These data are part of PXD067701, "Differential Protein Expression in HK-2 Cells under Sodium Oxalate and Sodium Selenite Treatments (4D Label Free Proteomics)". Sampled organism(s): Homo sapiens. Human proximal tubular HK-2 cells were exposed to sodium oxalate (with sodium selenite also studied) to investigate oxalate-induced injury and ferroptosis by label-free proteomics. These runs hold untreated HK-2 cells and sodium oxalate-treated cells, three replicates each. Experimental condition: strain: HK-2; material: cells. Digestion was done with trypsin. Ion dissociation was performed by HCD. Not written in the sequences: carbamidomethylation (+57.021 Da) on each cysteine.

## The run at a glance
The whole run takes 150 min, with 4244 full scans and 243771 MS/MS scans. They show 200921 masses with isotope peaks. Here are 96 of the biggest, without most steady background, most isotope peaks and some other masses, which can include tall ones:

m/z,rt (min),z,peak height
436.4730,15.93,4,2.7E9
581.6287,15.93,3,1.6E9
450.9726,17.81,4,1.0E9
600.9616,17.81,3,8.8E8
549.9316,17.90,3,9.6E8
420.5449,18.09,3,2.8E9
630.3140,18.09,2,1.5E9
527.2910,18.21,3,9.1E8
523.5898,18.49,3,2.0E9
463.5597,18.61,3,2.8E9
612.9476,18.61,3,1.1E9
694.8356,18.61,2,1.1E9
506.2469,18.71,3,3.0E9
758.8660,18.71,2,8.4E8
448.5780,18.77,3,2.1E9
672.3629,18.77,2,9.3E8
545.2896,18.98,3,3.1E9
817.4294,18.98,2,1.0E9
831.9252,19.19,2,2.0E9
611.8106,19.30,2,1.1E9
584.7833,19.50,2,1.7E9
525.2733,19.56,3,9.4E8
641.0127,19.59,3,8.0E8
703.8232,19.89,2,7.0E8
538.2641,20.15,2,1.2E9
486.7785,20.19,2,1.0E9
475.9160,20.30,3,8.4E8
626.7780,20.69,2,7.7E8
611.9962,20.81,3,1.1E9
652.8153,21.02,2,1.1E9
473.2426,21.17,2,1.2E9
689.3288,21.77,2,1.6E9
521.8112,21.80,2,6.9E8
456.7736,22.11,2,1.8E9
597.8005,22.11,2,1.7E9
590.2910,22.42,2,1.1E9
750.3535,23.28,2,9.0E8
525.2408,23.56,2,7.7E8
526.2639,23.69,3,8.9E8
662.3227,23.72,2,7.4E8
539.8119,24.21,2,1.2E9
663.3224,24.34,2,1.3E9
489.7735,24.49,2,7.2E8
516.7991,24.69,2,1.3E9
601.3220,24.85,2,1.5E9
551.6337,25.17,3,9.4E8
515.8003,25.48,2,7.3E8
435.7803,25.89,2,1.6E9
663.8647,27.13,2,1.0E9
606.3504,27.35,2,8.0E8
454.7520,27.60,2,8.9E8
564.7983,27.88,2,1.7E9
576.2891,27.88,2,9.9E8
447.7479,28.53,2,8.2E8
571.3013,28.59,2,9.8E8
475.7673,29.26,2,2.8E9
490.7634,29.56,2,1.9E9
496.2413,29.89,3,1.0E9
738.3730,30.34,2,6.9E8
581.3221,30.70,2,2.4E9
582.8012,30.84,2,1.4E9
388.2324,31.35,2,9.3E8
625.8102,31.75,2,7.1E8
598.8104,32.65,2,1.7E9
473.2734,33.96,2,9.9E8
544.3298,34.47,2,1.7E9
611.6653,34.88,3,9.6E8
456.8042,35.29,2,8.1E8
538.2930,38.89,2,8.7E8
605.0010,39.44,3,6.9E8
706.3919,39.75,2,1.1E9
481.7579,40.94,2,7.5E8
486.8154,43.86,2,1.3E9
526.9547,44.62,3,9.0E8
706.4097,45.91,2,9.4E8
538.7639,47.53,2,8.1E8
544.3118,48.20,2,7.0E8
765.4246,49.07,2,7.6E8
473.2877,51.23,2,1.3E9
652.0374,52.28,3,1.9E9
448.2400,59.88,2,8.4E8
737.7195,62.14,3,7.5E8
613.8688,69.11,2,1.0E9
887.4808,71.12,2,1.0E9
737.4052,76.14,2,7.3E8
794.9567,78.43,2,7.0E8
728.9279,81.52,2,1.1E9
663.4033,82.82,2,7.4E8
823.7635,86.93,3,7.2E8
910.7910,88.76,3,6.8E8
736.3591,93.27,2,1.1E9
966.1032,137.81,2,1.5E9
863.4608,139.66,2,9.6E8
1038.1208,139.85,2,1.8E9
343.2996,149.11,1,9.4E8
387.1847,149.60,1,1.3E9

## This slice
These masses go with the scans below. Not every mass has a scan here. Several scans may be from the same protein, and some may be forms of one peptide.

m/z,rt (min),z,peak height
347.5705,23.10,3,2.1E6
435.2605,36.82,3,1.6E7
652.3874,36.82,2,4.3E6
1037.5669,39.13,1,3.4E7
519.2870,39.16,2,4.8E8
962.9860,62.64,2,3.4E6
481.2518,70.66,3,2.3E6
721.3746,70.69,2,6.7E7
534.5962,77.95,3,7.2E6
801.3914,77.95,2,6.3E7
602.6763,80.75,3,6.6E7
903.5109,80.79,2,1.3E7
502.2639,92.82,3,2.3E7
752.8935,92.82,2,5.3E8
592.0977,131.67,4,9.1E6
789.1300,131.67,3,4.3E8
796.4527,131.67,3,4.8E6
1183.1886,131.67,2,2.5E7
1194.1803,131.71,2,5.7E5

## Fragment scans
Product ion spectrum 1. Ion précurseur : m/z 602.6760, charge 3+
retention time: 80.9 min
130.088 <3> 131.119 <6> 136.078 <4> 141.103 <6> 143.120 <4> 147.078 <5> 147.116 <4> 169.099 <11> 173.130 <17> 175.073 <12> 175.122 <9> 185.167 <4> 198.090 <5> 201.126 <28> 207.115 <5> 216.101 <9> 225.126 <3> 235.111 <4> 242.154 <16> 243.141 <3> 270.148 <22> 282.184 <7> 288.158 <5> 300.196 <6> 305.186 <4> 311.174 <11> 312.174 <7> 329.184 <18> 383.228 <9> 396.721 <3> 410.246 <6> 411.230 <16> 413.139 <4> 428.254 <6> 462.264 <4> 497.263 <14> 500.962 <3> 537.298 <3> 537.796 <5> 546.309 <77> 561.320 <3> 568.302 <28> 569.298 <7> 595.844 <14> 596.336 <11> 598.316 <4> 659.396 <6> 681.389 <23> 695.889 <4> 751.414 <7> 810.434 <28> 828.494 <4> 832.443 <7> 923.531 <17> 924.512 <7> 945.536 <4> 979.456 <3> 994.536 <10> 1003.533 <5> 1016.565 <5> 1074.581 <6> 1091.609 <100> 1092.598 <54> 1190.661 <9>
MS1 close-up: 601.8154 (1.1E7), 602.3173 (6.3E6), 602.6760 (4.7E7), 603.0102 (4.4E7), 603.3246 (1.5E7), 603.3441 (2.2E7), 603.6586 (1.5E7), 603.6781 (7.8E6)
Fragment matches:
  175.122 y1
  497.263 y4
  568.302 y5
  681.389 y6
  810.434 y7
  923.531 y8
  462.264 y8^2
  1091.609 y10
  546.309 y10^2
  1190.661 y11
  595.844 y11^2
  695.889 y13^2
  175.073 b2
  288.158 b3
  396.721 y7-H2O^2
  1074.581 y10-NH3
  537.298 y10-H2O^2
  537.796 y10-NH3^2
  751.414 y14-NH3^2
  270.148 b3-H2O
  598.316 b6-H2O
  147.078 a2
  141.103 int PA-CO
  169.099 int PA
  173.130 int SI-CO
  198.090 int QS-H2O
  201.126 int SI
  216.101 int QS
  242.154 int IQ
  282.184 int PAL
  300.196 int SIV
  311.174 int SIQ-H2O
  329.184 int SIQ
  411.230 int PALE
  428.254 int QSIV
Best match: SSIQSIVPALEIANAHR
ID confidence: confident

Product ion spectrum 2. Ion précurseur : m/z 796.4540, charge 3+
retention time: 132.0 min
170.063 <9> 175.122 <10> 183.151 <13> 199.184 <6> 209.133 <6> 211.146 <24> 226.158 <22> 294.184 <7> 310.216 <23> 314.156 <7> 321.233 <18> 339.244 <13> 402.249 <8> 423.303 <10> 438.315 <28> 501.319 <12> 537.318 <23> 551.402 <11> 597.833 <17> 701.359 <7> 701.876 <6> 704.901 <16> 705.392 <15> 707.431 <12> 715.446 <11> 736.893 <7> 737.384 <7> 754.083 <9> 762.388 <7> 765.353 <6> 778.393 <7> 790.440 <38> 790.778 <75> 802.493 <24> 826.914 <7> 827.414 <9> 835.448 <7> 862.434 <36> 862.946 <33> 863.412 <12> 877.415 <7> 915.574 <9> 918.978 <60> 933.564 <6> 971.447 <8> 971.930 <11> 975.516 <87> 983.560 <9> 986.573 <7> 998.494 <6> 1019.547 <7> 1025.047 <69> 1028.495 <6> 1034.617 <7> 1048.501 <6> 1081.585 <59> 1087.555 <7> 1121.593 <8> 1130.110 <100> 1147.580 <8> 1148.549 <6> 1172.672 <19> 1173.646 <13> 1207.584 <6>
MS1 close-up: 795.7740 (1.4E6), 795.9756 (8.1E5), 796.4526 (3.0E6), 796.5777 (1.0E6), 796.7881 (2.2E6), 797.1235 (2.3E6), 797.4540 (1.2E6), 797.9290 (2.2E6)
Fragment matches:
  175.122 y1
  402.249 y3
  501.319 y4
  715.446 y6
  802.493 y7
  915.574 y8
  1172.672 y11
  762.388 y14^2
  826.914 y15^2
  862.434 y16^2
  918.978 y17^2
  975.516 y18^2
  1025.047 y19^2
  1081.585 y20^2
  1130.110 y21^2
  226.158 b2
  339.244 b3
  438.315 b4
  551.402 b5
  701.359 b13^2
  736.893 b14^2
  1121.593 y21-NH3^2
  209.133 b2-NH3
  321.233 b3-H2O
  211.146 b4-NH3^2
  790.440 p-H2O^3
  790.778 p-NH3^3
  310.216 int PLV
  423.303 int PLVI
  827.414 y15^2 M+1
Best match: KPLVIIAEDVDGEALSTLVLNR and a sodium ion in place of a proton (+21.982 Da), position not fixed by the fragments
ID confidence: probable

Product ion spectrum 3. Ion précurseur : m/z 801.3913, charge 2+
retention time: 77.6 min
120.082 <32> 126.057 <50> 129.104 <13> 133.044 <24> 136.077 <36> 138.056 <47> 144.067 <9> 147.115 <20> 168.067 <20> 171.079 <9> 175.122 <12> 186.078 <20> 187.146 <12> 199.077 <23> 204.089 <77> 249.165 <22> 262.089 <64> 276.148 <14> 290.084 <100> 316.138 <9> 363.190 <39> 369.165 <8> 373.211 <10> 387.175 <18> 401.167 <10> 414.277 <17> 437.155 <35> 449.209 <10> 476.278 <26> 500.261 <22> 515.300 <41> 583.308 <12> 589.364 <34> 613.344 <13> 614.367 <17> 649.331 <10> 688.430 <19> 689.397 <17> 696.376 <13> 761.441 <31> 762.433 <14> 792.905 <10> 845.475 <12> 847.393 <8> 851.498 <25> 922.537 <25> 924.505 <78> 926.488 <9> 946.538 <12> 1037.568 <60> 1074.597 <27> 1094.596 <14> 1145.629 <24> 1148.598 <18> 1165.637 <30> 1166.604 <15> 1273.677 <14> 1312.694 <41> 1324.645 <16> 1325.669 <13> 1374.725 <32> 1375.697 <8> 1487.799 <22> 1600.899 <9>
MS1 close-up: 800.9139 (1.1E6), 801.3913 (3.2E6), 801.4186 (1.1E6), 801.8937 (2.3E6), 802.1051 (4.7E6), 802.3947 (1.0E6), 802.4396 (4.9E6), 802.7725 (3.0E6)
Fragment matches:
  147.115 y1
  363.190 y3
  476.278 y4
  589.364 y5
  688.430 y6
  851.498 y7
  922.537 y8
  1037.568 y9
  1165.637 y10
  1312.694 y11
  290.084 b2
  437.155 b3
  129.104 y1-H2O
  1148.598 y10-NH3
  133.044 a1
  262.089 a2
  449.209 int DAYV
  120.082 Imm-F
  136.077 Imm-Y
Best match: CEFQDAYVLLSEK
ID confidence: confident

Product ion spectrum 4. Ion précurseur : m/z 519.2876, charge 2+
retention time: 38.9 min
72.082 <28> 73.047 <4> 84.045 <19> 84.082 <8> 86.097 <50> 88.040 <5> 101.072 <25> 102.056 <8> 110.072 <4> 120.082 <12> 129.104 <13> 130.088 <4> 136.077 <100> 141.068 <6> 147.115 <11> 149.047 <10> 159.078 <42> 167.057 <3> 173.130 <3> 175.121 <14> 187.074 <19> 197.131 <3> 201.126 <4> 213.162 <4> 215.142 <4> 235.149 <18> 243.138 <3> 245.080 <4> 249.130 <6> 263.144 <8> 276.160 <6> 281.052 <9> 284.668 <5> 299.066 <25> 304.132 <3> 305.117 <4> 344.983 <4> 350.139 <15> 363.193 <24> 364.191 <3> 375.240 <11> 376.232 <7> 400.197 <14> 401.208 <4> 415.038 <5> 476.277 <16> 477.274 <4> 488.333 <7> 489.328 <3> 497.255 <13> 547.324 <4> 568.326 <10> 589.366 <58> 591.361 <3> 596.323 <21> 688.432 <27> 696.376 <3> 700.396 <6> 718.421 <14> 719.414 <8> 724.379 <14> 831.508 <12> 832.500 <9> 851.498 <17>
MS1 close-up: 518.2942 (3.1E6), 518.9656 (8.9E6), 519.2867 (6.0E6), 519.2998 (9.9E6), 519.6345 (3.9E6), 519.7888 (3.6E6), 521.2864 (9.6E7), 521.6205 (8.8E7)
Relative to scan 3, this peptide measures about 564.21 Da lighter. The peaks in common include scan 3's y1, y3, y4, y5, y6 and y7.
Fragment matches:
  147.115 y1
  276.160 y2
  363.193 y3
  476.277 y4
  589.366 y5
  688.432 y6
  851.498 y7
  187.074 b2
  350.139 b3
  129.104 y1-H2O
  130.088 y1-NH3
  88.040 a1
  159.078 a2
  173.130 int LS-CO
  201.126 int LS
  213.162 int VL
  235.149 int YV-CO
  263.144 int YV
  72.082 Imm-V
  84.045 Imm-E-H2O
  84.082 Imm-K-NH3
  86.097 Imm-L/I
  102.056 Imm-E
  136.077 Imm-Y
Best match: DAYVLLSEK
ID confidence: confident

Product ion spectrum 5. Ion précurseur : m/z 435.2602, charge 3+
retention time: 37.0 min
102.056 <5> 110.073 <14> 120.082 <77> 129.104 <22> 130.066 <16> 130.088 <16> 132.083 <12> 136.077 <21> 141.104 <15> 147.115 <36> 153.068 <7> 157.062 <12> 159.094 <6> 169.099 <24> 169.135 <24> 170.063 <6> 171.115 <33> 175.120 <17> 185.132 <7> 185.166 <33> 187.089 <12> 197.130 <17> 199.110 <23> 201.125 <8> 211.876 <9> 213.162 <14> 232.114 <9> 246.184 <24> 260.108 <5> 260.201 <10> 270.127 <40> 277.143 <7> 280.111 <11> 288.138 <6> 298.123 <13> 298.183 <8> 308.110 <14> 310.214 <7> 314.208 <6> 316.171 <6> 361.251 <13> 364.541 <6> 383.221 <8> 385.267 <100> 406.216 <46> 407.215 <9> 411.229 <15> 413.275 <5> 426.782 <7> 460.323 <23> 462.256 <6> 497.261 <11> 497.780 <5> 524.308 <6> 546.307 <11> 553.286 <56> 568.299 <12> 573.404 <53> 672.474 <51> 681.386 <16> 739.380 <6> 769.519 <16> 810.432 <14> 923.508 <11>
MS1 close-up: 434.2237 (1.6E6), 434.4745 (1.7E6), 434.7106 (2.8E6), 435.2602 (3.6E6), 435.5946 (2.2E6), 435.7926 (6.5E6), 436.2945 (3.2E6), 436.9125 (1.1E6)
Compared with scan 1, the neutral mass is about 502.25 Da lighter. Recurring here: scan 1's y1, y4, y5, y6, y7, y8^2 and y10^2.
Fragment matches:
  175.120 y1
  383.221 y3
  497.261 y4
  568.299 y5
  681.386 y6
  810.432 y7
  923.508 y8
  462.256 y8^2
  497.780 y9^2
  546.307 y10^2
  364.541 y10^3
  213.162 b2
  310.214 b3
  185.166 a2
  102.056 Imm-E
  110.073 Imm-H
Best match: IVPALEIANAHR
ID confidence: confident

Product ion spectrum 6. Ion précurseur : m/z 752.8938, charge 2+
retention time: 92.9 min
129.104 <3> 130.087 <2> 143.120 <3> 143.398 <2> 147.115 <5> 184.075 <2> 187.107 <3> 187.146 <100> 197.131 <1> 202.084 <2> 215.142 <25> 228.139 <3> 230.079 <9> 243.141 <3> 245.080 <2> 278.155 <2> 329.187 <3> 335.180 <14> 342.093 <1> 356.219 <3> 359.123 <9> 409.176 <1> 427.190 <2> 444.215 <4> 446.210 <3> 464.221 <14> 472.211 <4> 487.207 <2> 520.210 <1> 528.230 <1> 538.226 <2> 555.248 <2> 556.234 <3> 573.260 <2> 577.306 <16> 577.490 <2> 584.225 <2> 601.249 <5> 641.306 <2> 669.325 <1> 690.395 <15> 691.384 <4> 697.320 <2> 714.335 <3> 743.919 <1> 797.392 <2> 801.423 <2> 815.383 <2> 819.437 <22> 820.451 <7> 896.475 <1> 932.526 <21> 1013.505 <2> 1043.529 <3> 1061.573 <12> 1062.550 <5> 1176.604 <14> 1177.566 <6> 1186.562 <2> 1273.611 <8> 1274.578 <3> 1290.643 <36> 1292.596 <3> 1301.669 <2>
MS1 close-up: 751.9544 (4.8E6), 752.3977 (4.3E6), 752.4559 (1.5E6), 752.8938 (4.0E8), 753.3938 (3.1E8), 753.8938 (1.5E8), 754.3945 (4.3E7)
Fragment matches:
  147.115 y1
  278.155 y2
  335.180 y3
  464.221 y4
  577.306 y5
  690.395 y6
  819.437 y7
  932.526 y8
  1061.573 y9
  1176.604 y10
  1290.643 y11
  215.142 b2
  329.187 b3
  444.215 b4
  573.260 b5
  815.383 b7
  129.104 y1-H2O
  130.087 y1-NH3
  446.210 y4-H2O
  801.423 y7-H2O
  1273.611 y11-NH3
  197.131 b2-H2O
  427.190 b4-NH3
  555.248 b5-H2O
  556.234 b5-NH3
  669.325 b6-NH3
  187.146 a2
  202.084 int ND-CO
  228.139 int LN
  230.079 int ND
  245.080 int DE
  359.123 int NDE
  472.211 int LNDE
  487.207 int DELE
Best match: TLNDELEIIEGMK
ID confidence: confident

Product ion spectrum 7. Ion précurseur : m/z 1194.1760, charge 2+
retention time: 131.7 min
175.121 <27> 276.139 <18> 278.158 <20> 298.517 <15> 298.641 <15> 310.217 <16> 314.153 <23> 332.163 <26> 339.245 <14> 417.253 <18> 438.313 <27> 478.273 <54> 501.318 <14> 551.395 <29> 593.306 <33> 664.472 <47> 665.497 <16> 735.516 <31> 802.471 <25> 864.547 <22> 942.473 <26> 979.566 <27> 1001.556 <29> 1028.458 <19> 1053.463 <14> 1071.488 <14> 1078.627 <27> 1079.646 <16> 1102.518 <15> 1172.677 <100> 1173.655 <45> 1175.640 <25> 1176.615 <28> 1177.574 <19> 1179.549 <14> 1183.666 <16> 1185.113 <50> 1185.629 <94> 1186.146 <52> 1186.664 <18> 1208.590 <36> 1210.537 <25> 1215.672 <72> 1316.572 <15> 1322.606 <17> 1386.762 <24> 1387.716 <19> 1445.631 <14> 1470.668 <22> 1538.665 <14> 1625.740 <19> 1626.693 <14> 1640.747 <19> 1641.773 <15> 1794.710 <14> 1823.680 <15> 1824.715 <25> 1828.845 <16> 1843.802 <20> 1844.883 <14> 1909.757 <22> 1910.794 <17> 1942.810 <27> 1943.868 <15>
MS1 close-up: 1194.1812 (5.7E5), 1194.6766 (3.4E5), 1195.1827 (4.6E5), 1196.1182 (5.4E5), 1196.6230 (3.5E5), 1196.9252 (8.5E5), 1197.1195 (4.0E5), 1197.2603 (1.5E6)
The same neutral mass as scan 2, at another charge and at about the same time. A modification may sit on another residue here, which would move the fragments between the two sites. Recurring here: that scan's b3, b4, b5, y1, y4 and y11.
Fragment matches:
  175.121 y1
  501.318 y4
  802.471 y7
  1172.677 y11
  1386.762 y13
  339.245 b3
  438.313 b4
  551.395 b5
  664.472 b6
  735.516 b7
  864.547 b8
  1001.556 b9
  1215.672 b11
  1185.629 p-NH3^2
  310.217 int PLV
Best match: KPLVIIAEDVDGEALSTLVLNR, carrying a sodium ion in place of a proton (+21.982 Da) at an undetermined site
ID confidence: probable

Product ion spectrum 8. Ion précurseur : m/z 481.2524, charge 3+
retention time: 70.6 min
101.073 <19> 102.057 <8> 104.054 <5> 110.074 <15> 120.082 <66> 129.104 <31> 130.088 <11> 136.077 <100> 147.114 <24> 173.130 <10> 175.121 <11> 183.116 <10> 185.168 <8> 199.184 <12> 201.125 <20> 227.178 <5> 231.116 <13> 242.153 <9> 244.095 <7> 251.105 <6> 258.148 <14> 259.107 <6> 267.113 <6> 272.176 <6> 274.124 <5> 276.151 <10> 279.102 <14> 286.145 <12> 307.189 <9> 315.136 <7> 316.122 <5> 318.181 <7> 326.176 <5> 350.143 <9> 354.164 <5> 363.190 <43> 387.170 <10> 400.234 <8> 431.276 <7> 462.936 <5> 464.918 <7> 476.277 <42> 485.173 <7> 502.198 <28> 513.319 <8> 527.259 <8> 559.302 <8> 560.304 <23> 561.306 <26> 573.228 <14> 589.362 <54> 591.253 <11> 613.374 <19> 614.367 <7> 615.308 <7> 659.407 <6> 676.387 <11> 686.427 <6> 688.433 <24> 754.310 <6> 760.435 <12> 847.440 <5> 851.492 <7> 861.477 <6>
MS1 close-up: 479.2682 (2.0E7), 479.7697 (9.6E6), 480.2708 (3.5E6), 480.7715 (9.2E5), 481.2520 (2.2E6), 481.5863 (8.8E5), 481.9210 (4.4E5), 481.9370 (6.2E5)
Against scan 3, the neutral mass is about 160.03 Da lighter. Recurring here: scan 3's y1, y3, y4, y5, y6 and y7.
Fragment matches:
  147.114 y1
  363.190 y3
  476.277 y4
  589.362 y5
  688.433 y6
  851.492 y7
  591.253 b5
  754.310 b6
  129.104 y1-H2O
  130.088 y1-NH3
  258.148 y2-H2O
  259.107 b2-H2O
  387.170 b3-H2O
  502.198 b4-H2O
  573.228 b5-H2O
  102.057 a1
  173.130 int LS-CO
  183.116 int LS-H2O
  199.184 int LL-CO
  201.125 int LS
  227.178 int LL
  244.095 int QD
  315.136 int QDA
  101.073 Imm-Q
  120.082 Imm-F
  136.077 Imm-Y
Best match: EFQDAYVLLSEK
ID confidence: confident

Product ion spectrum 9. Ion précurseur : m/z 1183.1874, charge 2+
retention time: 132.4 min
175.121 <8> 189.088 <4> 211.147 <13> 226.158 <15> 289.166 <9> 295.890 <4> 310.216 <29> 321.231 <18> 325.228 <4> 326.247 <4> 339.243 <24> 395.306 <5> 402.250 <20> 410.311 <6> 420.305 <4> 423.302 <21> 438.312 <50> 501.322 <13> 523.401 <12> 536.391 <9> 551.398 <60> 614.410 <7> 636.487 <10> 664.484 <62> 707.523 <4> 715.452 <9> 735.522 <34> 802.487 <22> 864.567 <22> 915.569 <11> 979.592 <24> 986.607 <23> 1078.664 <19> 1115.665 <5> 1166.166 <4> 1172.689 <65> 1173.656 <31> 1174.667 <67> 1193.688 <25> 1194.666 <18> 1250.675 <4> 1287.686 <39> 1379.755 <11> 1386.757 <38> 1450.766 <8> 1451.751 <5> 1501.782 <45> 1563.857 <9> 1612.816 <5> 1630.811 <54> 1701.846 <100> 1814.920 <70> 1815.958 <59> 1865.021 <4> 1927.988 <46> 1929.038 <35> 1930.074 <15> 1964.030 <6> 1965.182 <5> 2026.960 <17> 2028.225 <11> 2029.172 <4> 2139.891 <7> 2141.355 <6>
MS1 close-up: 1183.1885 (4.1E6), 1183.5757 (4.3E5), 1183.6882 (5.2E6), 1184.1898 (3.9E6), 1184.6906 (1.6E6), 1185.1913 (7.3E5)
Compared with scan 7, this peptide measures about 21.98 Da lighter. Recurring here: scan 7's b6, b7, b8, y1, y4, y7, y11 and y13. Shifted by that mass: that scan's b9 to 979.592, b11 to 1193.688.
Fragment matches:
  175.121 y1
  289.166 y2
  402.250 y3
  501.322 y4
  614.410 y5
  715.452 y6
  802.487 y7
  915.569 y8
  986.607 y9
  1115.665 y10
  1172.689 y11
  1287.686 y12
  1386.757 y13
  1501.782 y14
  226.158 b2
  339.243 b3
  438.312 b4
  551.398 b5
  664.484 b6
  735.522 b7
  864.567 b8
  979.592 b9
  1078.664 b10
  1193.688 b11
  1379.755 b13
  1450.766 b14
  1563.857 b15
  1865.021 b18
  1612.816 y15-H2O
  321.231 b3-H2O
  420.305 b4-H2O
  523.401 a5
  636.487 a6
  707.523 a7
  1174.667 p-NH3^2
  189.088 int ST
  211.147 int PL
  310.216 int PLV
  326.247 int LVI
  423.302 int PLVI
Best match: KPLVIIAEDVDGEALSTLVLNR
ID confidence: probable

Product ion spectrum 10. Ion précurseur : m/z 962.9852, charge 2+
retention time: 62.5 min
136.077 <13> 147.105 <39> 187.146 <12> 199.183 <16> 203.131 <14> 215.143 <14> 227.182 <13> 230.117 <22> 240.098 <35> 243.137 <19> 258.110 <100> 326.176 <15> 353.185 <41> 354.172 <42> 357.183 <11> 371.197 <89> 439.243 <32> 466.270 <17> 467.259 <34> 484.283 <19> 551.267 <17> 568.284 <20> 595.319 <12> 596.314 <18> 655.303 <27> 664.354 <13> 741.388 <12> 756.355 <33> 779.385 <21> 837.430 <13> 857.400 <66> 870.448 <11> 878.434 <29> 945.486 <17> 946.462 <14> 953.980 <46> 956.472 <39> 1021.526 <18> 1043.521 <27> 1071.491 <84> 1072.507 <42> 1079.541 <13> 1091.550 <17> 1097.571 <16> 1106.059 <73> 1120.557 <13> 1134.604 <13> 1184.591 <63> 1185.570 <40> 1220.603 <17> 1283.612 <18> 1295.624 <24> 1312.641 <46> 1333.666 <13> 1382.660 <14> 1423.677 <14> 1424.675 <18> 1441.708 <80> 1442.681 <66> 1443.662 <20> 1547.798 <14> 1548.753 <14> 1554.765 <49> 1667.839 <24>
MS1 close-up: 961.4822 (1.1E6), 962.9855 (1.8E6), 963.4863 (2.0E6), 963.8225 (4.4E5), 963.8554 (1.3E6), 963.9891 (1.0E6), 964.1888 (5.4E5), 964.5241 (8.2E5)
Fragment matches:
  655.303 y5
  756.355 y6
  857.400 y7
  956.472 y8
  1071.491 y9
  1184.591 y10
  1312.641 y11
  1441.708 y12
  1554.765 y13
  1667.839 y14
  258.110 b2
  371.197 b3
  484.283 b4
  741.388 b6
  1295.624 y11-NH3
  1423.677 y12-H2O
  1424.675 y12-NH3
  240.098 b2-H2O
  353.185 b3-H2O
  354.172 b3-NH3
  466.270 b4-H2O
  467.259 b4-NH3
  595.319 b5-H2O
  837.430 b7-NH3
  230.117 a2
  953.980 p-H2O^2
  215.143 int EI-CO
  243.137 int EI
  357.183 int QLD
  136.077 Imm-Y
Best match: QEIIEQLDVTTSEYEK
ID confidence: confident

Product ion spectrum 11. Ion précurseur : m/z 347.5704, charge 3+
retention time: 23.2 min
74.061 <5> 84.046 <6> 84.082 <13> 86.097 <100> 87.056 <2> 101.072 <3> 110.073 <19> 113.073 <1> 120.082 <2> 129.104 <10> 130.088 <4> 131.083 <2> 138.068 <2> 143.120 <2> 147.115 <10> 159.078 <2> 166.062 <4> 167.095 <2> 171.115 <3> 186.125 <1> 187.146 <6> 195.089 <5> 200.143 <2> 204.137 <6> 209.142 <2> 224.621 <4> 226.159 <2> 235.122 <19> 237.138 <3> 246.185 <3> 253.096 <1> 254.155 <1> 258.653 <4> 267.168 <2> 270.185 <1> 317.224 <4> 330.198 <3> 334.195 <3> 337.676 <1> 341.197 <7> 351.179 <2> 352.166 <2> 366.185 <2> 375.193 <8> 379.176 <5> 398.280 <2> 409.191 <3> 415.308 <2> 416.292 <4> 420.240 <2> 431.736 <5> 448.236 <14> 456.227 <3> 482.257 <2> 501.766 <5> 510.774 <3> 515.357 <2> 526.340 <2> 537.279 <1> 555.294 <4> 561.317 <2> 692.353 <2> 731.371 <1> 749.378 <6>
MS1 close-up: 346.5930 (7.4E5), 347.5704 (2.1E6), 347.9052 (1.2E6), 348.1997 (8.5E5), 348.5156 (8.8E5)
Fragment matches:
  147.115 y1
  74.061 y1^2
  246.185 y2
  317.224 y3
  416.292 y4
  515.357 y5
  398.280 b4
  526.340 b5
  129.104 y1-H2O
  130.088 y1-NH3
  270.185 int VGL
  84.046 Imm-Q-NH3
  84.082 Imm-K-NH3
  86.097 Imm-L/I
  101.072 Imm-Q
Best match: KVGLQVVAVK
ID confidence: likely

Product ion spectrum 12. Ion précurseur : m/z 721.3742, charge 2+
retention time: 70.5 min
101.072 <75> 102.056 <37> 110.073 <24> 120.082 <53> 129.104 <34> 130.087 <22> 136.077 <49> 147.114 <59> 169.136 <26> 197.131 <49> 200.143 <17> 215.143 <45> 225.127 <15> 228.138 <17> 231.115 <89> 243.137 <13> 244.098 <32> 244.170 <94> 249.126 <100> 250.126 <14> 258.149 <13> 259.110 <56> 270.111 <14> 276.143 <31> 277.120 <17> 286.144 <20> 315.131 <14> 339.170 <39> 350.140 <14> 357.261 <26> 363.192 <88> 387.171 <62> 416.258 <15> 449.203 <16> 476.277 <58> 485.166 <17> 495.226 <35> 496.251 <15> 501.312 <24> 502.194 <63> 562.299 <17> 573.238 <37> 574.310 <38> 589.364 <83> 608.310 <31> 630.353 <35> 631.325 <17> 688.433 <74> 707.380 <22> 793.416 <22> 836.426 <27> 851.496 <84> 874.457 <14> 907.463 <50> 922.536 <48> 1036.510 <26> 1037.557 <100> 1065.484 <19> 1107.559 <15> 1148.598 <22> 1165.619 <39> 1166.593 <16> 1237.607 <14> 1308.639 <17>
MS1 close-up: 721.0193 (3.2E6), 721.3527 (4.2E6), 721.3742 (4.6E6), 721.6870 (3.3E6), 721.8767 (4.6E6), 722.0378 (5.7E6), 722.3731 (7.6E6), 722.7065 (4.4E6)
The same neutral mass as scan 8, at another charge and at about the same time. Shared peaks include scan 8's y1, y3, y4, y5, y6 and y7.
Fragment matches:
  147.114 y1
  363.192 y3
  476.277 y4
  589.364 y5
  688.433 y6
  851.496 y7
  922.536 y8
  1037.557 y9
  1165.619 y10
  277.120 b2
  1166.593 b10
  129.104 y1-H2O
  130.087 y1-NH3
  258.149 y2-H2O
  1148.598 y10-NH3
  574.310 y10-H2O^2
  259.110 b2-H2O
  387.171 b3-H2O
  502.194 b4-H2O
  573.238 b5-H2O
  102.056 a1
  249.126 a2
  244.098 int QD
  315.131 int QDA
  350.140 int DAY
  101.072 Imm-Q
  120.082 Imm-F
  136.077 Imm-Y
Best match: EFQDAYVLLSEK
ID confidence: confident

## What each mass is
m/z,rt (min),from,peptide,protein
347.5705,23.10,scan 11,KVGLQVVAVK (uncertain),"HSPD1, if the peptide is right"
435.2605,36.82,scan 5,IVPALEIANAHR,HSPD1
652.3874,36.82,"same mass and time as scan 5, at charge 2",IVPALEIANAHR,HSPD1
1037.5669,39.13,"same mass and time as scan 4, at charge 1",DAYVLLSEK,HSPD1
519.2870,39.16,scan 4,DAYVLLSEK,HSPD1
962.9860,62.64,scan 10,QEIIEQLDVTTSEYEK,HSPD1
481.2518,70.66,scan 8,EFQDAYVLLSEK,HSPD1
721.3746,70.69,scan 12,EFQDAYVLLSEK,HSPD1
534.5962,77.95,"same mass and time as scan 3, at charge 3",CEFQDAYVLLSEK,HSPD1
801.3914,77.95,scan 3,CEFQDAYVLLSEK,HSPD1
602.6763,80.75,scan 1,SSIQSIVPALEIANAHR,HSPD1
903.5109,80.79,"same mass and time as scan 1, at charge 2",SSIQSIVPALEIANAHR,HSPD1
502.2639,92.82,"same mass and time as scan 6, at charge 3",TLNDELEIIEGMK,HSPD1
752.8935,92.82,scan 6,TLNDELEIIEGMK,HSPD1
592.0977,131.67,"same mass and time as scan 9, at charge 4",KPLVIIAEDVDGEALSTLVLNR,HSPD1
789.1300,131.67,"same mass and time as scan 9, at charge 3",KPLVIIAEDVDGEALSTLVLNR,HSPD1
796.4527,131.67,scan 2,"KPLVIIAEDVDGEALSTLVLNR and a sodium ion in place of a proton (+21.982 Da), position not fixed by the fragments",HSPD1
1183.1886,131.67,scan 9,KPLVIIAEDVDGEALSTLVLNR,HSPD1
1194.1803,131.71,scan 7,"KPLVIIAEDVDGEALSTLVLNR and a sodium ion in place of a proton (+21.982 Da), position not fixed by the fragments",HSPD1

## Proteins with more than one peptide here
- Scans 1, 2, 3, 4, 5, 6, 7, 8, 9, 10 and 12: 8 peptides of 60 kDa heat shock protein, mitochondrial (HSPD1, P10809). These scans cover residues 206-218, 237-249, 252-290 and 372-387 of its 573 residues. Scan 11 may belong here too.